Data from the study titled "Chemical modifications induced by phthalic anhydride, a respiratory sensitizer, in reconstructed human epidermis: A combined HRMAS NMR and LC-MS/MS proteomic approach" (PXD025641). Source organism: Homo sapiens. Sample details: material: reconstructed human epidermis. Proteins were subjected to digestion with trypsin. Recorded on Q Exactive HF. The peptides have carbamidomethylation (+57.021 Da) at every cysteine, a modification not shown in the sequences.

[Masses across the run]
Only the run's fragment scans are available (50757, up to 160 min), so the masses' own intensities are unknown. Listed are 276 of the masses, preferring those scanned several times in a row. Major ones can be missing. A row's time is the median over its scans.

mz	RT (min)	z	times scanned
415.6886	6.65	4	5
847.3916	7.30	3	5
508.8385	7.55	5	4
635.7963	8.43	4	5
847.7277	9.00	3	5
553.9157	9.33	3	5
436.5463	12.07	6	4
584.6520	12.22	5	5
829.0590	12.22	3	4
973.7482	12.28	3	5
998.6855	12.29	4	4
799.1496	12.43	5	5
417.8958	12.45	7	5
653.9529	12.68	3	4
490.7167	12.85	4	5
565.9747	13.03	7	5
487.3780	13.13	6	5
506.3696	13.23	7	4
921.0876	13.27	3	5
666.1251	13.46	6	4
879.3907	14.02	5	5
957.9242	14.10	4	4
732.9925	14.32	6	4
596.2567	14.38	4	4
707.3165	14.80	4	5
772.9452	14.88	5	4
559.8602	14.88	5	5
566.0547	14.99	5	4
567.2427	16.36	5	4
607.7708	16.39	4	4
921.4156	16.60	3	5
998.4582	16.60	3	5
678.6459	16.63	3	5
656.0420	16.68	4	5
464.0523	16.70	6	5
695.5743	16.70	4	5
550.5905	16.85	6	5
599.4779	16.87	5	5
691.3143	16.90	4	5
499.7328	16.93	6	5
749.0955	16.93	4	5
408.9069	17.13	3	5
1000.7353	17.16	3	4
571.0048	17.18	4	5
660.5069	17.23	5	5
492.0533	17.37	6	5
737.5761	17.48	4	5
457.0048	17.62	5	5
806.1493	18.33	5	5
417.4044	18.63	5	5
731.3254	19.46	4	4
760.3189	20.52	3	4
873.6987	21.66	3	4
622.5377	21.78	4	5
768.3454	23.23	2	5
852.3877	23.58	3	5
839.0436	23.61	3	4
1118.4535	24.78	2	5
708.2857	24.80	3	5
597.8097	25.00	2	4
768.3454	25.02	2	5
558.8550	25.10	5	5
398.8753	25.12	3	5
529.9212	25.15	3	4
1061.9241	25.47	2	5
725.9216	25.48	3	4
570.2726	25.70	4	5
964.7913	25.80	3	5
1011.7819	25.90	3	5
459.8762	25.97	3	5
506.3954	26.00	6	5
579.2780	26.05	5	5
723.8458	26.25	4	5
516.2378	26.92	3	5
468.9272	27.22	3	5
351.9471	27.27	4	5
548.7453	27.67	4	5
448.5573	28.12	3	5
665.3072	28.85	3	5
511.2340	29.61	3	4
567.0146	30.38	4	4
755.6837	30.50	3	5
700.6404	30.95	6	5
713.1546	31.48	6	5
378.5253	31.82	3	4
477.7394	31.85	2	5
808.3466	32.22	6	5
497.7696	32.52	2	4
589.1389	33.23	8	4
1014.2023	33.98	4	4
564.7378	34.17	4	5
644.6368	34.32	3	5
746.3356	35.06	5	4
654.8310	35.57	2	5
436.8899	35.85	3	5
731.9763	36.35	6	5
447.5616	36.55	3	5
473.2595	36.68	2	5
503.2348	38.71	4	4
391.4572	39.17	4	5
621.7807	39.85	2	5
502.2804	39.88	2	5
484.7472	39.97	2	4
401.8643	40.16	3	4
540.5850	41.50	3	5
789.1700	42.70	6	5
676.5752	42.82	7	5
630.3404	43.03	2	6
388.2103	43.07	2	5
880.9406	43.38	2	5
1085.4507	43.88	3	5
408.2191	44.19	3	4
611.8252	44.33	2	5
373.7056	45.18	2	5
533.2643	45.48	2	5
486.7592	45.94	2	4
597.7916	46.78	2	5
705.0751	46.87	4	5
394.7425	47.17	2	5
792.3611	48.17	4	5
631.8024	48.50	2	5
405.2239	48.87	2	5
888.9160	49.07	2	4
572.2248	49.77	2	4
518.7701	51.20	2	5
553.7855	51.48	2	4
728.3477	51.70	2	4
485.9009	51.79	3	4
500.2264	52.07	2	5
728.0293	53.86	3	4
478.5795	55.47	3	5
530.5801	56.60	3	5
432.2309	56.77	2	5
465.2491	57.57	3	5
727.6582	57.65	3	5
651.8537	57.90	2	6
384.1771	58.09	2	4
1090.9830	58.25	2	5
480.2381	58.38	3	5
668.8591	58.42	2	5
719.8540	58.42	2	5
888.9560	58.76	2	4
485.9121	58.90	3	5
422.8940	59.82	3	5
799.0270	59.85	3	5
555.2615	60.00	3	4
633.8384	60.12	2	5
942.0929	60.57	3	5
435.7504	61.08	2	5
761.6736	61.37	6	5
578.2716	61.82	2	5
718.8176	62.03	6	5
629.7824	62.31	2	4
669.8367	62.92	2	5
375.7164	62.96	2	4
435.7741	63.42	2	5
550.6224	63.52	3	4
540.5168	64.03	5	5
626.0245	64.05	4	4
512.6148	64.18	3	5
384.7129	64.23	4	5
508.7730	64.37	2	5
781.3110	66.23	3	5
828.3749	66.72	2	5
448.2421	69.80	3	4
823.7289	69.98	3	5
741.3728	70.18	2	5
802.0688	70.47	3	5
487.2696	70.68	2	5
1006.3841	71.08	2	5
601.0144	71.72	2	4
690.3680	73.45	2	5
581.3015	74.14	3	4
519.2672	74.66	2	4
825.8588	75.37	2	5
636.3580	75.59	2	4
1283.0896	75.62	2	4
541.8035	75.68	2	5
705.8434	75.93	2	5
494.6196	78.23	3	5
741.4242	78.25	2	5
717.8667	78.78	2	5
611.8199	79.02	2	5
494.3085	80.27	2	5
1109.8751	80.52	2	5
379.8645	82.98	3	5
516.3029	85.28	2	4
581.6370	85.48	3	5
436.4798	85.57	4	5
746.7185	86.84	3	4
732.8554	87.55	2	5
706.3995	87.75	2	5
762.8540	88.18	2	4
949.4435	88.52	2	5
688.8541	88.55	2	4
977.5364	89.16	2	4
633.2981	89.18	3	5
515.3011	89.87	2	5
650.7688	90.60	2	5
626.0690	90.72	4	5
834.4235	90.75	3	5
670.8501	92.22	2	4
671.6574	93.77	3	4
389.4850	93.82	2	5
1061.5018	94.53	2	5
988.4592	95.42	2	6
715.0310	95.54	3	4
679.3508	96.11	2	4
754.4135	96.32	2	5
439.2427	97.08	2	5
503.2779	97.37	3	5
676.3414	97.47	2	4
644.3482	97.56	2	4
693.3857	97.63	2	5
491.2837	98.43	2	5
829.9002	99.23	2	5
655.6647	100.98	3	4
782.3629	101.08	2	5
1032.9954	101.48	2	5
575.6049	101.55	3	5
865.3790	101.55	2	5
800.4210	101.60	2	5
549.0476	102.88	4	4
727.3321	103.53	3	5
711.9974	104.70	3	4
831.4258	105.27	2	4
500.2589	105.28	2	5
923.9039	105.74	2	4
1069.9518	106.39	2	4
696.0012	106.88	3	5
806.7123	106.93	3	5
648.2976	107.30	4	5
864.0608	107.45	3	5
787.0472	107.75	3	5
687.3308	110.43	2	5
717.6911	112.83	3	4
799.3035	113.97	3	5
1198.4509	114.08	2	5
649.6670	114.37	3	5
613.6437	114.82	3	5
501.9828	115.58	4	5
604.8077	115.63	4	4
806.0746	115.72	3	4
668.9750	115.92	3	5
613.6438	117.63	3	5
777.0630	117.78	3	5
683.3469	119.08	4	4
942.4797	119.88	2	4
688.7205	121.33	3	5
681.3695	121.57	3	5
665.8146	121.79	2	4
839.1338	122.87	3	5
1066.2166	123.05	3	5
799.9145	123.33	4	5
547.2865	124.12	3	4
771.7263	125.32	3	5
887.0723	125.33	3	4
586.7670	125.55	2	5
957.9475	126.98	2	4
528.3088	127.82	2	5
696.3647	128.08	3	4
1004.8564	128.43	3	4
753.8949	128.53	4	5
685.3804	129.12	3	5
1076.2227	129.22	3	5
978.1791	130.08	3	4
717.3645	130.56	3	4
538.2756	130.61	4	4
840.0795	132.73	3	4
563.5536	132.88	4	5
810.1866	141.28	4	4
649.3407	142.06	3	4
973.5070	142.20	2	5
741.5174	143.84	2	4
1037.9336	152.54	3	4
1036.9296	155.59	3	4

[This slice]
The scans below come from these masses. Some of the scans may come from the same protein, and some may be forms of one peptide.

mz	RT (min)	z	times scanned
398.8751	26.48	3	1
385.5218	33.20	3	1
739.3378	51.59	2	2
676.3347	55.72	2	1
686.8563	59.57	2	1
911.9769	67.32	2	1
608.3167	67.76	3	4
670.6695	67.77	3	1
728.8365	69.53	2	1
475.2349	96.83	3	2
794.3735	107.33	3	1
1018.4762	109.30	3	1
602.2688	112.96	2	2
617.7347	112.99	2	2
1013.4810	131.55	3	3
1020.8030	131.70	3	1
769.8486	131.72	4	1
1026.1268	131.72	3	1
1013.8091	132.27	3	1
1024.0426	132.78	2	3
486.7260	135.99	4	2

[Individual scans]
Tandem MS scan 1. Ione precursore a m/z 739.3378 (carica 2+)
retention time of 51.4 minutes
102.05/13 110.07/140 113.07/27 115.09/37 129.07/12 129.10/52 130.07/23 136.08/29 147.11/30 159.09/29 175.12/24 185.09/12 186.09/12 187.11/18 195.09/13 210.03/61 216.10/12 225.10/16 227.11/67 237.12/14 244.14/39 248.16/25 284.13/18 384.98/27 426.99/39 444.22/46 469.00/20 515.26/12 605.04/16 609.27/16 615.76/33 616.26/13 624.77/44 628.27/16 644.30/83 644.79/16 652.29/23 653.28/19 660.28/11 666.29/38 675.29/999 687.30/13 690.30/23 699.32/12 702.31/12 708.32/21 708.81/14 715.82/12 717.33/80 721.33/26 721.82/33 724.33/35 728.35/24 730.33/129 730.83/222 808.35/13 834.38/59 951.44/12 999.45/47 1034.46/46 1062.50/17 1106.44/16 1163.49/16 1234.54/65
Candidate: no confident match

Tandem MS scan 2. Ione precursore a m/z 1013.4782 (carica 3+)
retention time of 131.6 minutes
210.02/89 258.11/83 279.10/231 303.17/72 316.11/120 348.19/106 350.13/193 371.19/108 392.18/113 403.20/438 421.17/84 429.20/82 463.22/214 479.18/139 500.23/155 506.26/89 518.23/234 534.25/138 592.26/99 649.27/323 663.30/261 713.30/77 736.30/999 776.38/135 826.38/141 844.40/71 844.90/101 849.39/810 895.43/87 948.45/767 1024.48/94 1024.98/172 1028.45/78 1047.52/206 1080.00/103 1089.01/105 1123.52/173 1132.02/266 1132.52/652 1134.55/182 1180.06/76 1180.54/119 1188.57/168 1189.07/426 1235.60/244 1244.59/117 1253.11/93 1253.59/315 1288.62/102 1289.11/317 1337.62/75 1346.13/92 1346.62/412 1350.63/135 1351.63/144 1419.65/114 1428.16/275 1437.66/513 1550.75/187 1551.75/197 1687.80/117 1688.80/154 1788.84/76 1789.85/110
Candidate: ALYDAELSQMQTHISDTSVVLSMDNNR, very high, 99%
Peaks accounted for: int(YD) (279.10); int(DAE) (316.11); b3 (348.19); int(YDA) (350.13); int(LYD) (392.18); y3 (403.20); int(DAEL) (429.20); b4 (463.22); int(YDAE) (479.18); a5 (506.26); y4 (518.23); b5 (534.25); y5 (649.27); b6 (663.30); y6 (736.30); b7 (776.38); y15++ (844.40); b15++ (844.90); y7 (849.39); y8 (948.45); y18++ (1024.48); y18++ isotope (1024.98); y9 (1047.52); y19-NH3++ (1080.00); y20-NH3++ (1123.52); y20++ (1132.02); y20++ isotope (1132.52); y10 (1134.55); y21-NH3++ (1180.06); y21++ (1188.57); y21++ isotope (1189.07); y11 (1235.60); y24++ (1346.13); y12 (1350.63); b12 (1351.63); y13-H2O (1419.65); y13 (1437.66); y14 (1550.75); y14 isotope (1551.75); y15 (1687.80); b15 (1688.80); y16 (1788.84); y16 isotope (1789.85)

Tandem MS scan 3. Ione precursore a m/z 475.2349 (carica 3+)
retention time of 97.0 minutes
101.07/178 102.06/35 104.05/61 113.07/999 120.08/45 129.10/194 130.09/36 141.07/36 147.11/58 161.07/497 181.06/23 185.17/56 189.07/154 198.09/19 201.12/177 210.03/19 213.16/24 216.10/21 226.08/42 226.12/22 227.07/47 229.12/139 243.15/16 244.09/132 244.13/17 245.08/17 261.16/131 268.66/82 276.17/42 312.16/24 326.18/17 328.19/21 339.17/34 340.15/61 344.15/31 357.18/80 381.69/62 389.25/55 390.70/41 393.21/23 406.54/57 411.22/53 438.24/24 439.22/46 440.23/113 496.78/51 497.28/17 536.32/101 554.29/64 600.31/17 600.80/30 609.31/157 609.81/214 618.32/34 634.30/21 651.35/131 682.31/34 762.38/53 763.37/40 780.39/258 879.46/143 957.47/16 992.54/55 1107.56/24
Candidate: GMQDLVEDFKNK, very high, 99%
Peaks accounted for: imm. Q (101.07); imm. E (102.06); imm. M (104.05); imm. F (120.08); y1-H2O (129.10); y1-NH3 (130.09); y1 (147.11); a2 (161.07); int(LV-CO) (185.17); b2 (189.07); int(DL-CO) (201.12); int(LV) (213.16); int(QD-CO) (216.10); int(ED-H2O) (227.07); int(DL) (229.12); y2-H2O (243.15); int(QD) (244.09); y2-NH3 (244.13); int(ED) (245.08); y2 (261.16); y4++ (268.66); int(FK) (276.17); y5++ (326.18); int(DLV) (328.19); int(VED) (344.15); int(QDL) (357.18); y6-H2O++ (381.69); y3 (389.25); y6++ (390.70); y7++ (440.23); y8++ (496.78); y4 (536.32); y9++ (554.29); y10-H2O++ (609.31); y10-NH3++ (609.81); y10++ (618.32); y5 (651.35); y6-H2O (762.38); y6 (780.39); y7 (879.46); y8 (992.54); y9 (1107.56)

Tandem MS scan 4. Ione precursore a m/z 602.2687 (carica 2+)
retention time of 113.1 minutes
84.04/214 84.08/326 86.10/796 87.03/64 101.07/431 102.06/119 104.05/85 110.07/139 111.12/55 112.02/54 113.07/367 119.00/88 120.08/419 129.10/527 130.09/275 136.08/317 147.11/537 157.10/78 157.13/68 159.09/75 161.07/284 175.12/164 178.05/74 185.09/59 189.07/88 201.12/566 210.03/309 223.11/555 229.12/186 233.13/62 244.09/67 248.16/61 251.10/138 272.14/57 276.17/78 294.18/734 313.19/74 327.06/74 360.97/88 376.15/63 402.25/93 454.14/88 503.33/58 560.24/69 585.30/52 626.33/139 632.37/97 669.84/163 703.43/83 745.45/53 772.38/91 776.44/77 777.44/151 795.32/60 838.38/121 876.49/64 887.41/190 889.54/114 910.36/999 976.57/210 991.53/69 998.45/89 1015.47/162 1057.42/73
Relative to scan 3, this peptide measures about 220.16 Da lighter. Recurring here: scan 3's b2 and y1. Moved by the same mass: scan 3's y6 to 560.24 (y4 here), y8 to 772.38 (y6 here), y9 to 887.41 (y7 here).
Candidate: GMQDLVEDFK + a sodium ion in place of a proton (+21.982 Da) (site open), high, 90%
Peaks accounted for: imm. E-H2O (84.04); imm. K-NH3 (84.08); imm. L/I (86.10); imm. Q (101.07); imm. E (102.06); imm. M (104.05); imm. F (120.08); y1-H2O (129.10); y1-NH3 (130.09); y1 (147.11); a2 (161.07); b2 (189.07); int(DL-CO) (201.12); int(DL) (229.12); int(QD) (244.09); y2-H2O (276.17); y2 (294.18); y4 (560.24); y6 (772.38); y7 (887.41); b8 (910.36); y8-NH3 (998.45); y8 (1015.47); b9 (1057.42)

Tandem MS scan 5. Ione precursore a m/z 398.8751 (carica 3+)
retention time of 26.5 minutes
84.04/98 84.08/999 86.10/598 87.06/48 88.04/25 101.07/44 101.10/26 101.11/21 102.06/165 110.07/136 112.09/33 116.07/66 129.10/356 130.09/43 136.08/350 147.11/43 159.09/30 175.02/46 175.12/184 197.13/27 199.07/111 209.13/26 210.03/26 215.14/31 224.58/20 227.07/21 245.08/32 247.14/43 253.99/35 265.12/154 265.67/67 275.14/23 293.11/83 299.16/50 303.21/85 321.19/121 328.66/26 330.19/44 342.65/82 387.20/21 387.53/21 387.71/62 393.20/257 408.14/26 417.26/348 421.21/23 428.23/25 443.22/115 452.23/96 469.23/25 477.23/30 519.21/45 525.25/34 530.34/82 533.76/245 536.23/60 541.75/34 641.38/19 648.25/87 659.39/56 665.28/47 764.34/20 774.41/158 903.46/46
Candidate: KYEDEINKR, very high, 99%
Peaks accounted for: imm. E-H2O (84.04); imm. K-NH3 (84.08); imm. L/I (86.10); imm. N (87.06); imm. D (88.04); a1 (101.11); imm. E (102.06); imm. R-NH3 (112.09); imm. Y (136.08); y1 (175.12); y3++ (209.13); int(ED-H2O) (227.07); int(ED) (245.08); int(YE-CO) (265.12); y4++ (265.67); b2-NH3 (275.14); int(YE) (293.11); y2 (303.21); y5-H2O++ (321.19); y5++ (330.19); y6++ (387.71); precursor-NH3+++ (393.20); int(YED) (408.14); y3 (417.26); b3 (421.21); y7-H2O++ (443.22); y7++ (452.23); b4-NH3 (519.21); y8-NH3++ (525.25); y4 (530.34); y8++ (533.76); b4 (536.23); y5-H2O (641.38); b5-NH3 (648.25); y5 (659.39); b5 (665.28); y6 (774.41); y7 (903.46)

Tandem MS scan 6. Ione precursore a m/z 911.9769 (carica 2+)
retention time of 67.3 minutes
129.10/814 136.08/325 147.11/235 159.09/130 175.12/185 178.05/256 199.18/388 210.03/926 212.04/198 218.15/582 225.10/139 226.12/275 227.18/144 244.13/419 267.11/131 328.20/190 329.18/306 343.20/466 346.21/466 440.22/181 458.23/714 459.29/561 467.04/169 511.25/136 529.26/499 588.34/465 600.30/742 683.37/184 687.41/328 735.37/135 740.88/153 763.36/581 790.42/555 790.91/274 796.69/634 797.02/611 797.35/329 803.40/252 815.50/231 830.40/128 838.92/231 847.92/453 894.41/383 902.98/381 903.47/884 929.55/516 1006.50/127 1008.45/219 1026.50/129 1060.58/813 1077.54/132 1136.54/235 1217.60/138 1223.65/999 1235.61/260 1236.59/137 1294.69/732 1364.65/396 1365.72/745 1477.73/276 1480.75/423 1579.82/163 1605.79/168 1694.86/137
Candidate: KDVDAAYMNKVELQAK, very high, 99%
Peaks accounted for: y1-H2O (129.10); imm. Y (136.08); y1 (147.11); y2 (218.15); b2-H2O (226.12); b2 (244.13); y3-H2O (328.20); y3-NH3 (329.18); b3 (343.20); y3 (346.21); b4-H2O (440.22); b4 (458.23); y4 (459.29); b5-H2O (511.25); b5 (529.26); y5 (588.34); b6 (600.30); y12++ (683.37); y6 (687.41); a7 (735.37); y13++ (740.88); b7 (763.36); y14++ (790.42); b14++ (803.40); y7 (815.50); b15-NH3++ (830.40); b15++ (838.92); y15++ (847.92); b8 (894.41); precursor-H2O++ (902.98); precursor-NH3++ (903.47); y8 (929.55); b9 (1008.45); y9 (1060.58); b10 (1136.54); b11-H2O (1217.60); y10 (1223.65); b11 (1235.61); y11 (1294.69); b12 (1364.65); y12 (1365.72); b13 (1477.73); y13 (1480.75); y14 (1579.82); b14 (1605.79); y15 (1694.86)

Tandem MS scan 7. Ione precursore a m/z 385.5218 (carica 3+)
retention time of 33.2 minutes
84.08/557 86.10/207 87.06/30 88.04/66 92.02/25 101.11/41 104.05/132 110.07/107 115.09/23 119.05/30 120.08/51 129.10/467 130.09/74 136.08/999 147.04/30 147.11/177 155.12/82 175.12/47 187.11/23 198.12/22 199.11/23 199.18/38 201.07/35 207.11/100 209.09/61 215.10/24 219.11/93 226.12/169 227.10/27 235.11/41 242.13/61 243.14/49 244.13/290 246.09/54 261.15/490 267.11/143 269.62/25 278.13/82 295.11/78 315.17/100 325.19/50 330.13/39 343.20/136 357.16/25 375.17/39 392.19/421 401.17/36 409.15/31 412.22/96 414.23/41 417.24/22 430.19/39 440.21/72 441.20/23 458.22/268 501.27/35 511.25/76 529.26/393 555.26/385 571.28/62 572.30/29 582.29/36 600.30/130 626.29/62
Against scan 6, the neutral mass is about 668.40 Da lighter. The peaks in common include that scan's b2, b3, b4, b5, b6 and y1. Moved by the same mass: scan 6's y8 to 261.15 (y2 here), y9 to 392.19 (y3 here), y10 to 555.26 (y4 here), y11 to 626.29 (y5 here).
Candidate: KDVDAAYMNK, very high, 99%
Peaks accounted for: imm. K-NH3 (84.08); imm. N (87.06); imm. D (88.04); a1 (101.11); imm. M (104.05); y1-H2O (129.10); y1-NH3 (130.09); imm. Y (136.08); y1 (147.11); int(DV-CO) (187.11); int(AY-CO) (207.11); int(DV) (215.10); b2-H2O (226.12); b2-NH3 (227.10); int(AY) (235.11); y2-H2O (243.14); b2 (244.13); int(MN) (246.09); y2 (261.15); int(YM-CO) (267.11); y4-NH3++ (269.62); y4++ (278.13); int(YM) (295.11); b3-H2O (325.19); int(DVD) (330.13); b3 (343.20); y3-NH3 (375.17); y3 (392.19); int(DVDA) (401.17); int(YMN) (409.15); b4-H2O (440.21); b4 (458.22); b5-H2O (511.25); b5 (529.26); y4 (555.26); a6 (572.30); b6-H2O (582.29); b6 (600.30); y5 (626.29)

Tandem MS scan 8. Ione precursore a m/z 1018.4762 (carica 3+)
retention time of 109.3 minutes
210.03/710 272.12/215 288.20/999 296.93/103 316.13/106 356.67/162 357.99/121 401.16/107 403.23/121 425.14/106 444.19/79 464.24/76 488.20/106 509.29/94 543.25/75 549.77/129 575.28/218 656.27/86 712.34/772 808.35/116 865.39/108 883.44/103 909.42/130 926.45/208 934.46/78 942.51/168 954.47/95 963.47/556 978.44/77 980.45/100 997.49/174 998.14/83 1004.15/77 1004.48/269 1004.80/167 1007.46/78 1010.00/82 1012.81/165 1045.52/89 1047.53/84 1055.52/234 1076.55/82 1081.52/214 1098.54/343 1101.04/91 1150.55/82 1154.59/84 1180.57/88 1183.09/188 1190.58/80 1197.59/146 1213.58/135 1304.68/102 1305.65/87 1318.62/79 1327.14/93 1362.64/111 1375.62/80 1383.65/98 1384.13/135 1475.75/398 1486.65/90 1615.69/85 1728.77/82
Candidate: AEAESWYQTKYEELQVTAGR[Deamidated]HGDDLR, high, 90%
Peaks accounted for: b3 (272.12); y2 (288.20); y6++ (356.67); b4 (401.16); y3 (403.23); int(HGDD) (425.14); b5 (488.20); y10++ (549.77); y5 (575.28); b6-H2O (656.27); y6 (712.34); b13++ (808.35); y8-NH3 (909.42); y8 (926.45); b16++ (978.44); y9-NH3 (980.45); y9 (997.49); precursor-NH3+++ (1012.81); y10-NH3 (1081.52); y10 (1098.54); y11-NH3 (1180.57); y20++ (1190.58); y11 (1197.59); y22-NH3++ (1318.62); y22++ (1327.14); b12 (1486.65); b13 (1615.69); b14 (1728.77)

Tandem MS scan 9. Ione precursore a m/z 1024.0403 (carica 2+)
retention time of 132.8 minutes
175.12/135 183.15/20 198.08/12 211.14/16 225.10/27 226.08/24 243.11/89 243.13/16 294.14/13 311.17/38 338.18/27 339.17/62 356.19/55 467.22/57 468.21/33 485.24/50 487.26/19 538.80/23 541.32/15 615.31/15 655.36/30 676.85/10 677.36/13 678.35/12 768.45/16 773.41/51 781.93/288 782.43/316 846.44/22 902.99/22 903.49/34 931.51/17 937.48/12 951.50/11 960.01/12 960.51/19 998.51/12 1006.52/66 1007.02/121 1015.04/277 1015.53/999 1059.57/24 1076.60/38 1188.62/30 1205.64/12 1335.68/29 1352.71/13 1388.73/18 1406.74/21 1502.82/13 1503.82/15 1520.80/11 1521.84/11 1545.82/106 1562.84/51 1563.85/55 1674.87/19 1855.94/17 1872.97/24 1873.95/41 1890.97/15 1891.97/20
Candidate: QNLEPLFEQYINNLRR, very high, 99%
Peaks accounted for: int(PL) (211.14); b2-H2O (225.10); b2-NH3 (226.08); b2 (243.11); b3-H2O (338.18); b3-NH3 (339.17); b3 (356.19); b4-H2O (467.22); b4-NH3 (468.21); b4 (485.24); int(EPLF) (487.26); y8++ (538.80); y4-NH3 (541.32); int(PLFEQ) (615.31); y5-NH3 (655.36); y10++ (676.85); b6-H2O (677.36); b6-NH3 (678.35); y6-NH3 (768.45); y12-NH3++ (773.41); y12++ (781.93); y12++ isotope (782.43); y13++ (846.44); y14++ (902.99); y14++ isotope (903.49); y7-NH3 (931.51); y15-NH3++ (951.50); y15++ (960.01); y15++ isotope (960.51); precursor-H2O++ (1015.04); precursor-NH3++ (1015.53); y8-NH3 (1059.57); y8 (1076.60); y9-NH3 (1188.62); y9 (1205.64); y10-NH3 (1335.68); y10 (1352.71); y12-NH3 (1545.82); y12 (1562.84); y12 isotope (1563.85); y13-NH3 (1674.87); b15-NH3 (1855.94); b15 (1872.97)

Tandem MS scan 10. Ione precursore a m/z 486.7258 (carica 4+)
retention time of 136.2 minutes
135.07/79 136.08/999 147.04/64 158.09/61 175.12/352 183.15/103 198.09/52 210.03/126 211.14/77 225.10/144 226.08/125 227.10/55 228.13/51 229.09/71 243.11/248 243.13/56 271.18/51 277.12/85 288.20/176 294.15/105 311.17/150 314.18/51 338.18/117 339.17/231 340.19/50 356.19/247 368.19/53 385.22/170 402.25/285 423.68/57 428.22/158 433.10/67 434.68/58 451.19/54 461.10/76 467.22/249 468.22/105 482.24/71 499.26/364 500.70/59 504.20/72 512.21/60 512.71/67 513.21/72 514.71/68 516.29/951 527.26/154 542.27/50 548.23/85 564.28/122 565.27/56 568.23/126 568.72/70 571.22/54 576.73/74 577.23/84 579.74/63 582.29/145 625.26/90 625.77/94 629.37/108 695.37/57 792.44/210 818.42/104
Compared with scan 9, this peptide measures about 103.19 Da lighter. Recurring here: that scan's b2 and b3. Moved by the same mass, divided by the ion's charge: that scan's y10++ to 625.26 (y9++ here).
Candidate: QNLEPLFEQYINNLR plus an iron(III) ion in place of three protons (+52.911 Da), site not determined, high, 90%
Peaks accounted for: imm. Y (136.08); y1-NH3 (158.09); y1 (175.12); int(PL-CO) (183.15); int(PL) (211.14); b2-H2O (225.10); b2-NH3 (226.08); int(EP) (227.10); int(NL) (228.13); int(NN) (229.09); b2 (243.11); int(LE) (243.13); y2-NH3 (271.18); y2 (288.20); b3-H2O (338.18); b3-NH3 (339.17); int(LEP) (340.19); b3 (356.19); y3-NH3 (385.22); y3 (402.25); b4-H2O (467.22); y4-NH3 (499.26); y4 (516.29); b5-H2O (564.28); b5 (582.29); y9++ (625.26); y9++ isotope (625.77); y5 (629.37); b6 (695.37); y6 (792.44)

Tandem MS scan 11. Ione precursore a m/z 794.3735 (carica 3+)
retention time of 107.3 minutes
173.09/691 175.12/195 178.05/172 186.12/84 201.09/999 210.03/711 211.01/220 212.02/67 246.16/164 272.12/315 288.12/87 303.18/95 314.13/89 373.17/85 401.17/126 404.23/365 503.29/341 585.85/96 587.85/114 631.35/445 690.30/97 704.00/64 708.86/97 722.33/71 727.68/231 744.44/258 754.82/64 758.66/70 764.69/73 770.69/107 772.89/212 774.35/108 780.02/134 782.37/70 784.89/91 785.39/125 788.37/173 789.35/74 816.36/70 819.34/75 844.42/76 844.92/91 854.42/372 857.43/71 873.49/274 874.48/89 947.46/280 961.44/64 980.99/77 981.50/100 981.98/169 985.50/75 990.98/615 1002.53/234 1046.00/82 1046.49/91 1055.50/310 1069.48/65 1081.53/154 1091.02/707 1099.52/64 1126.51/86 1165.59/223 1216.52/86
Candidate: not identified

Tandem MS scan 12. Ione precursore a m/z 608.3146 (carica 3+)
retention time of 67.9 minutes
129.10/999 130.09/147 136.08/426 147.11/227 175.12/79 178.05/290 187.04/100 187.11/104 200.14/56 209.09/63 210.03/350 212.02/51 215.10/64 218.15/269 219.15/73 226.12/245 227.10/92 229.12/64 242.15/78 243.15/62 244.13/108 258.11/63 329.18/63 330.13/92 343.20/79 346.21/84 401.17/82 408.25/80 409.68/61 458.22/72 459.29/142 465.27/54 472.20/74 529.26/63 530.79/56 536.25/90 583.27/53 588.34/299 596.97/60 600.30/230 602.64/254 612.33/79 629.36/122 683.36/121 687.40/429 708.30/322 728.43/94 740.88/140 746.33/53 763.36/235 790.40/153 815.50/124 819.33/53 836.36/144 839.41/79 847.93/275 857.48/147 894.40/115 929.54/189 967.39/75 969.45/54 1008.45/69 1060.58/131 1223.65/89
The same neutral mass as scan 6, in a different charge state. The peaks in common include scan 6's y7, y8, y9, y10, y12++, y13++, y14++ and y15++.
Candidate: KDVDAAYMNKVELQAK, very high, 99%
Peaks accounted for: y1-H2O (129.10); y1-NH3 (130.09); imm. Y (136.08); y1 (147.11); int(DV-CO) (187.11); y2-H2O (200.14); int(DV) (215.10); y2 (218.15); b2-H2O (226.12); b2-NH3 (227.10); int(VE) (229.12); int(LQ) (242.15); int(NK) (243.15); b2 (244.13); int(DAA) (258.11); y3-NH3 (329.18); int(DVD) (330.13); b3 (343.20); y3 (346.21); int(DVDA) (401.17); y7++ (408.25); b4 (458.22); y4 (459.29); y8++ (465.27); b5 (529.26); y9++ (530.79); b6-NH3 (583.27); y5 (588.34); b6 (600.30); precursor-NH3+++ (602.64); y10++ (612.33); y12++ (683.36); y6 (687.40); y13++ (740.88); b7 (763.36); y14++ (790.40); y7 (815.50); y15-NH3++ (839.41); y15++ (847.93); b8 (894.40); y8 (929.54); b9 (1008.45); y9 (1060.58); y10 (1223.65)

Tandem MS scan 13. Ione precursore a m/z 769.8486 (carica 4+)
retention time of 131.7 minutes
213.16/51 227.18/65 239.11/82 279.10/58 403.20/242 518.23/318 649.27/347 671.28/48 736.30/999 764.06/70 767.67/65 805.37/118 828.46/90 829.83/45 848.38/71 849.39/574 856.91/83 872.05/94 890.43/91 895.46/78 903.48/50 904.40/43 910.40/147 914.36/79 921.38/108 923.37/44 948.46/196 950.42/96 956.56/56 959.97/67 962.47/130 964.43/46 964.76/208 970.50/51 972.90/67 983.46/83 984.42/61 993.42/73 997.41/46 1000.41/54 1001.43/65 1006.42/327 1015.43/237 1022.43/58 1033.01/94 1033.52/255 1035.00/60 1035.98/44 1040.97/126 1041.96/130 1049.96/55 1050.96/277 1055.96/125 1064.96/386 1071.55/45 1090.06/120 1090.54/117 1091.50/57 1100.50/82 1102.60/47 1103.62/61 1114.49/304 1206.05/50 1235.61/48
Candidate: not identified

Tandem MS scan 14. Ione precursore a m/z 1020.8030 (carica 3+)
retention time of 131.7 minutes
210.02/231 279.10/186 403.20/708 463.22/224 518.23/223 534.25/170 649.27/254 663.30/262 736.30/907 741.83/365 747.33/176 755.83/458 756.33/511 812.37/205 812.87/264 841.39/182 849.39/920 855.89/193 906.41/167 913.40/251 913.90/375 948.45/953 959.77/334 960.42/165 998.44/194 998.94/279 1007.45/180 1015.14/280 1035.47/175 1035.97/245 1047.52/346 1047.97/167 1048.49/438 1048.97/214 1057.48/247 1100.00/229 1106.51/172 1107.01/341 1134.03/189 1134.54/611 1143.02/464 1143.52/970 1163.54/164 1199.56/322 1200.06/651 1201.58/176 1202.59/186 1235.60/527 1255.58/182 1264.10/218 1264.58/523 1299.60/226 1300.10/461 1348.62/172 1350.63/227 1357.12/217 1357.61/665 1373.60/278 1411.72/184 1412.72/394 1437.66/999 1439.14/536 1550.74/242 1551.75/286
Candidate: not identified

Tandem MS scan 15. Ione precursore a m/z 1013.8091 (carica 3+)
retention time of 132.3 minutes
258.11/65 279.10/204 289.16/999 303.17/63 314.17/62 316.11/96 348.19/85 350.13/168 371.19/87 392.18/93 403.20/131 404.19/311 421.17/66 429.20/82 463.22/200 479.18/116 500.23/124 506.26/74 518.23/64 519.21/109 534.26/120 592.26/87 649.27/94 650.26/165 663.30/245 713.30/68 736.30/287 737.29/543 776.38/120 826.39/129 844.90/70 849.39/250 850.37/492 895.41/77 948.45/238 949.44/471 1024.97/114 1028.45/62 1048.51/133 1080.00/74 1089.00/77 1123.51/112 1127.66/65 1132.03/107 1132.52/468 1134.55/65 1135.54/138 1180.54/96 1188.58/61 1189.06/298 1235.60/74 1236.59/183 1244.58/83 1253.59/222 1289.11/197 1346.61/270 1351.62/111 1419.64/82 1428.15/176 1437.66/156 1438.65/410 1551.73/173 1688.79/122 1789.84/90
Compared with scan 2, this peptide measures about 0.99 Da heavier. Shared peaks include scan 2's b3, b4, b5, b6, b7, b12, b15 and b15++. Shifted by that mass: scan 2's y3 to 404.19, y4 to 519.21, y5 to 650.26, y6 to 737.29, y7 to 850.37.
Candidate: ALYDAELSQMQTHISDTSVVLSMDN[Deamidated]NR, high, 95%
Peaks accounted for: int(YD) (279.10); y2 (289.16); int(AEL) (314.17); int(DAE) (316.11); b3 (348.19); int(YDA) (350.13); int(LYD) (392.18); y3 (404.19); int(DAEL) (429.20); b4 (463.22); int(YDAE) (479.18); a5 (506.26); y4 (519.21); b5 (534.26); y5 (650.26); b6 (663.30); y6 (737.29); b7 (776.38); b15++ (844.90); y7 (850.37); y8 (949.44); y18++ (1024.97); y9 (1048.51); y19-H2O++ (1080.00); y19++ (1089.00); y20-H2O++ (1123.51); y20++ (1132.52); y10 (1135.54); y21-NH3++ (1180.54); y21++ (1189.06); y11 (1236.59); y22-H2O++ (1244.58); y22++ (1253.59); y23++ (1289.11); y24++ (1346.61); b12 (1351.62); y25-NH3++ (1419.64); y25++ (1428.15); y13 (1438.65); y14 (1551.73); b15 (1688.79); y16 (1789.84)

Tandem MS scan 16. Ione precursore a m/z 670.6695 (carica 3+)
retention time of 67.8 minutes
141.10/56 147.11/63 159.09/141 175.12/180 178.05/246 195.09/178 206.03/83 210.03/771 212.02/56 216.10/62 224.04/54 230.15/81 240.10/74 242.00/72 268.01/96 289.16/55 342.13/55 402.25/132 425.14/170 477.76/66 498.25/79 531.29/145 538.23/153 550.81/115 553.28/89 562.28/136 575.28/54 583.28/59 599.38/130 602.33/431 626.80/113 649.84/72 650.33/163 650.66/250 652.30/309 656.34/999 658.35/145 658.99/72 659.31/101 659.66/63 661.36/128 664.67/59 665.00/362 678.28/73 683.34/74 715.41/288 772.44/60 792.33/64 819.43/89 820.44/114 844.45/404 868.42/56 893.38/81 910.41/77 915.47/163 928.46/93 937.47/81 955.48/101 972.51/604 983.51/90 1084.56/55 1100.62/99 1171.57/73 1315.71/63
Candidate: HGDDLR[Deamidated]NTKQEIAEINR, high, 90%
Peaks accounted for: y1 (175.12); b2 (195.09); int(NT) (216.10); int(TK) (230.15); y2 (289.16); y3 (402.25); b4 (425.14); y8-H2O++ (477.76); y4 (531.29); b5 (538.23); y9++ (550.81); y5 (602.33); y11-NH3++ (649.84); y11++ (658.35); precursor-H2O+++ (664.67); precursor-NH3+++ (665.00); b6-NH3 (678.28); y6 (715.41); b7-NH3 (792.33); y7 (844.45); b8-NH3 (893.38); b8 (910.41); y16-NH3++ (928.46); y8-NH3 (955.48); y8 (972.51)

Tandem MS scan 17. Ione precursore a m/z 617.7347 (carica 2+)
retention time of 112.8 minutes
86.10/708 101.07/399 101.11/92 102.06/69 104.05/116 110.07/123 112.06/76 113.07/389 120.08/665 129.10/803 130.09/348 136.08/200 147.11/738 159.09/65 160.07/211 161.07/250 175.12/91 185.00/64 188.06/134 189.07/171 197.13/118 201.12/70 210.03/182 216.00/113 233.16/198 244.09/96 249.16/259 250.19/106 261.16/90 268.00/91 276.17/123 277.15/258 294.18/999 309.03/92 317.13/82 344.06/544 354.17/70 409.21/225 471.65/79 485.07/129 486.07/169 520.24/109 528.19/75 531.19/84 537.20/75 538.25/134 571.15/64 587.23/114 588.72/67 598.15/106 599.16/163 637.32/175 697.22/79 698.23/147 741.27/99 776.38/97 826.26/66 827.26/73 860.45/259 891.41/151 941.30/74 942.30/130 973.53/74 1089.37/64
Against scan 4, the neutral mass is about 30.93 Da heavier. Shared peaks include that scan's b2, y1 and y2. Moved by the same mass: scan 4's b8 to 941.30.
Candidate: GMQDLVEDFK, carrying an iron(III) ion in place of three protons (+52.911 Da) at an undetermined site, high, 90%
Peaks accounted for: imm. L/I (86.10); imm. Q (101.07); imm. K (101.11); imm. E (102.06); imm. M (104.05); imm. F (120.08); y1-H2O (129.10); y1-NH3 (130.09); y1 (147.11); a2 (161.07); b2 (189.07); y2-H2O (276.17); y2-NH3 (277.15); y2 (294.18); b3 (317.13); y3 (409.21); b4 (485.07); y4-H2O (520.24); y4 (538.25); b5 (598.15); y5 (637.32); b6 (697.22); b7 (826.26); b8 (941.30)

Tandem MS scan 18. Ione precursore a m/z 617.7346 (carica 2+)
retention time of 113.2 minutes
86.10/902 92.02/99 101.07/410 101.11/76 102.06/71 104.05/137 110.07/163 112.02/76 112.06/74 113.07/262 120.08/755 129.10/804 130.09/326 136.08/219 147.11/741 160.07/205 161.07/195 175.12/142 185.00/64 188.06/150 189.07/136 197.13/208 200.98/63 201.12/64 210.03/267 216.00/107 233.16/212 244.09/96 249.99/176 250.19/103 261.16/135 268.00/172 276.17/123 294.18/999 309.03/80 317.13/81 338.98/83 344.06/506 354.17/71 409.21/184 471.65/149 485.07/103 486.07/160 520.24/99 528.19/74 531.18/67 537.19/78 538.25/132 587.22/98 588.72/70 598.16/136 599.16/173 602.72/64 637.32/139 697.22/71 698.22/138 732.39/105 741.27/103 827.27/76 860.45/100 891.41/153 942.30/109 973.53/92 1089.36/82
The same precursor as scan 17 and at about the same time. Recurring here: scan 17's b4, b5, b6, y1, y2, y3, y4 and y5.
Candidate: GMQDLVEDFK plus an iron(III) ion in place of three protons (+52.911 Da), site not determined, high, 90%
Peaks accounted for: imm. L/I (86.10); imm. Q (101.07); imm. K (101.11); imm. E (102.06); imm. M (104.05); imm. F (120.08); y1-H2O (129.10); y1-NH3 (130.09); y1 (147.11); a2 (161.07); b2 (189.07); y2-H2O (276.17); y2 (294.18); b3 (317.13); y3 (409.21); b4 (485.07); y4-H2O (520.24); y4 (538.25); b5 (598.16); y5 (637.32); b6 (697.22); y6-H2O (732.39)

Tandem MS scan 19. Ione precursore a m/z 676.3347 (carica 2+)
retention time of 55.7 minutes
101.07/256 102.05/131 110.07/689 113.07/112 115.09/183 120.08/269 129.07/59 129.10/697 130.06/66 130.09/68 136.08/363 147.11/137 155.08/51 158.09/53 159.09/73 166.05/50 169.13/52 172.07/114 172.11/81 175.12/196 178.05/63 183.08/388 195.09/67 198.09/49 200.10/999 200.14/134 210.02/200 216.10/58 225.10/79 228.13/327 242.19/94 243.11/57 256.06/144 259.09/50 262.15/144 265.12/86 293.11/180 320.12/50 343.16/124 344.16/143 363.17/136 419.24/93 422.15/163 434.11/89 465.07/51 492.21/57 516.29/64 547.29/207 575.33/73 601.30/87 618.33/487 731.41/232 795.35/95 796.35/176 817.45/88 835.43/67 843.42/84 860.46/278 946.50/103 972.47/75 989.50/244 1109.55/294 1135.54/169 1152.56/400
Candidate: AQYEEIAQR[Deamidated]SR, high, 90%
Peaks accounted for: imm. Q (101.07); imm. E (102.05); imm. Y (136.08); y1-NH3 (158.09); a2 (172.11); y1 (175.12); b2-NH3 (183.08); b2 (200.10); int(EE) (259.09); y2 (262.15); int(YE-CO) (265.12); int(YE) (293.11); b3 (363.17); y3 (419.24); int(YEE) (422.15); b4 (492.21); y4 (547.29); y5-NH3 (601.30); y5 (618.33); y6 (731.41); y7-NH3 (843.42); y7 (860.46); y8-NH3 (972.47); y8 (989.50); y9-NH3 (1135.54); y9 (1152.56)

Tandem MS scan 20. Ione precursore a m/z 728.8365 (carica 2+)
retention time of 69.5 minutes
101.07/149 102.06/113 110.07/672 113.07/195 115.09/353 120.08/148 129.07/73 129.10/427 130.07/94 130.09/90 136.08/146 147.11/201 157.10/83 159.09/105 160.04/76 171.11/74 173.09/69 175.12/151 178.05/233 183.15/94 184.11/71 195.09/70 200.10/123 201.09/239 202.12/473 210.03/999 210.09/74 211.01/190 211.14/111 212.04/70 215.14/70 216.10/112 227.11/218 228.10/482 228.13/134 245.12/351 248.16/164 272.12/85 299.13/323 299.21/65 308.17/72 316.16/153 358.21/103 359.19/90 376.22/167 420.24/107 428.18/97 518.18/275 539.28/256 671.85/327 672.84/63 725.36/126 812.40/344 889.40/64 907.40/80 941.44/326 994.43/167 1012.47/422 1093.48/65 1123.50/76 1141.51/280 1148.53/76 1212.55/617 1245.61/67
Candidate: SR[Deamidated]AEAESWYQTK, high, 90%
Peaks accounted for: imm. Q (101.07); imm. E (102.06); y1-H2O (129.10); y1-NH3 (130.09); imm. Y (136.08); y1 (147.11); imm. W (159.09); int(AE-CO) (173.09); int(AE) (201.09); b2-H2O (227.11); b2-NH3 (228.10); b2 (245.12); y2 (248.16); int(AEA) (272.12); b3-NH3 (299.13); b3 (316.16); y3-H2O (358.21); y3-NH3 (359.19); y3 (376.22); b4-NH3 (428.18); y4 (539.28); y5 (725.36); y6 (812.40); y7 (941.44); y8 (1012.47); y9-H2O (1123.50); y9 (1141.51); y10 (1212.55)

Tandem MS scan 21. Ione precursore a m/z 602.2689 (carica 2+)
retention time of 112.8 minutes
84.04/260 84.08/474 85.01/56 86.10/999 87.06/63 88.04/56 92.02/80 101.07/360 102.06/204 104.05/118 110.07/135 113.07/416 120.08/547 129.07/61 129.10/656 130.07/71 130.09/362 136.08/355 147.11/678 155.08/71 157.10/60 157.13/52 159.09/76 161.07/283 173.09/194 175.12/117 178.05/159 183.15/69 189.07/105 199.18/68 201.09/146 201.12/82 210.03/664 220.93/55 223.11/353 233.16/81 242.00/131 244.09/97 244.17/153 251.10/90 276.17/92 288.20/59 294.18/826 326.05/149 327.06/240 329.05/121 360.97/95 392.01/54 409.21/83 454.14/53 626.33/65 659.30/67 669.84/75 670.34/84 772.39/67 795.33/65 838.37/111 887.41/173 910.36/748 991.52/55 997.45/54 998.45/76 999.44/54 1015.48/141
The same precursor as scan 4 and at about the same time. A modification may sit on another residue here, which would move the fragments between the two sites. Shared peaks include that scan's b2, b8, y1, y2, y6, y7 and y8.
Candidate: GMQDLVEDFK, carrying a sodium ion in place of a proton (+21.982 Da) at an undetermined site, high, 90%
Peaks accounted for: imm. Q-NH3 (84.04); imm. K-NH3 (84.08); imm. L/I (86.10); imm. D (88.04); imm. Q (101.07); imm. M (104.05); imm. F (120.08); y1-H2O (129.10); y1-NH3 (130.09); y1 (147.11); a2 (161.07); b2 (189.07); int(VE[Cation:Na]-CO) (223.11); int(QD) (244.09); int(VE[Cation:Na]) (251.10); y2-H2O (276.17); y2 (294.18); y3 (409.21); y5 (659.30); y6 (772.39); b7 (795.33); y7 (887.41); b8 (910.36); y8-H2O (997.45); y8-NH3 (998.45); y8 (1015.48)

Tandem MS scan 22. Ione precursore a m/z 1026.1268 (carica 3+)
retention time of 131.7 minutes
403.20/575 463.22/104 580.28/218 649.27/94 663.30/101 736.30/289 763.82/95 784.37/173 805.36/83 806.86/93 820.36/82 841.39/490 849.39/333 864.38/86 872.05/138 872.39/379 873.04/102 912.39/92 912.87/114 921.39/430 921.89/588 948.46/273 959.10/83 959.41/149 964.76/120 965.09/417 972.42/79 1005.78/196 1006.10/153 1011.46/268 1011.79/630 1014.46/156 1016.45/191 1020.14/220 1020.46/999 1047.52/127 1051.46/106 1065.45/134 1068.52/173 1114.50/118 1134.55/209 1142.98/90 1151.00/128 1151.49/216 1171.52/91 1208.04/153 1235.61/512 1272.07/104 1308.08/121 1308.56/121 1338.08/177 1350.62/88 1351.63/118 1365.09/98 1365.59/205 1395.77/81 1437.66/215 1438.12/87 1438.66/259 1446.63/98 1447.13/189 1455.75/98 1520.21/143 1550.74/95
Candidate: no reliable match

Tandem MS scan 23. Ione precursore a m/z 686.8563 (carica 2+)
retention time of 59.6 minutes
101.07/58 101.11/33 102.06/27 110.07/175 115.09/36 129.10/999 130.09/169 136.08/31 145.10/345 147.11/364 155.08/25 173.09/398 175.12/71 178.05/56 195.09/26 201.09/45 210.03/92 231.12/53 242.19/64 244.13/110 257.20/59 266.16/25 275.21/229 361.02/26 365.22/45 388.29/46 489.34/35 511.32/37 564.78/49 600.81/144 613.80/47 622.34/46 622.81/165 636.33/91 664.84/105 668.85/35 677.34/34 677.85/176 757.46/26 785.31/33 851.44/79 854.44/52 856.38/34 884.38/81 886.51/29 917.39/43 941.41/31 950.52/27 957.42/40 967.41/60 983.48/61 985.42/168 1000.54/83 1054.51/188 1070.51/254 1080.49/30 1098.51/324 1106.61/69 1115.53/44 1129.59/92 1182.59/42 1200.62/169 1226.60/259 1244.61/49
Candidate: no reliable match

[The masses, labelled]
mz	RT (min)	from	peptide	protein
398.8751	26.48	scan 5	KYEDEINKR	KRT6A (or a close relative)
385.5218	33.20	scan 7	KDVDAAYMNK	KRT6A (or a close relative)
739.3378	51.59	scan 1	unknown	-
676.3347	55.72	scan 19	AQYEEIAQR[Deamidated]SR	KRT6A (or a close relative)
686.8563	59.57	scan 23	unknown	-
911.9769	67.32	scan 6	KDVDAAYMNKVELQAK	KRT6A (or a close relative)
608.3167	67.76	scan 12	KDVDAAYMNKVELQAK	KRT6A (or a close relative)
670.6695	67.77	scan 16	HGDDLR[Deamidated]NTKQEIAEINR	KRT6A (or a close relative)
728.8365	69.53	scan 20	SR[Deamidated]AEAESWYQTK	KRT6A (or a close relative)
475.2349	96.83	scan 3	GMQDLVEDFKNK	KRT6A (or a close relative)
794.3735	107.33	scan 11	unknown	-
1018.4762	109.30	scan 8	AEAESWYQTKYEELQVTAGR[Deamidated]HGDDLR	KRT6A (or a close relative)
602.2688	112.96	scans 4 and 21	GMQDLVEDFK + a sodium ion in place of a proton (+21.982 Da) (site open)	KRT6A (or a close relative)
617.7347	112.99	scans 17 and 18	GMQDLVEDFK plus an iron(III) ion in place of three protons (+52.911 Da), site not determined	KRT6A (or a close relative)
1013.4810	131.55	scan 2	ALYDAELSQMQTHISDTSVVLSMDNNR	KRT6A (or a close relative)
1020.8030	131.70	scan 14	unknown	-
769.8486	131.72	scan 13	unknown	-
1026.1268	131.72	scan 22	unknown	-
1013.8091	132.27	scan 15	ALYDAELSQMQTHISDTSVVLSMDN[Deamidated]NR	KRT6A (or a close relative)
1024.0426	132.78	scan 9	QNLEPLFEQYINNLRR	KRT6A (or a close relative)
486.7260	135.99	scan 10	QNLEPLFEQYINNLR plus an iron(III) ion in place of three protons (+52.911 Da), site not determined	KRT6A (or a close relative)

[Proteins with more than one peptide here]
- Scans 2, 3, 4, 5, 6, 7, 8, 9, 10, 12, 15, 16, 17, 18, 19, 20 and 21: 12 peptides of Keratin, type II cytoskeletal 6A (KRT6A, P02538). These scans cover residues 208-223, 241-260, 272-287, 300-326 and 339-386 of its 564 residues. 10 of the peptides could also come from a close relative.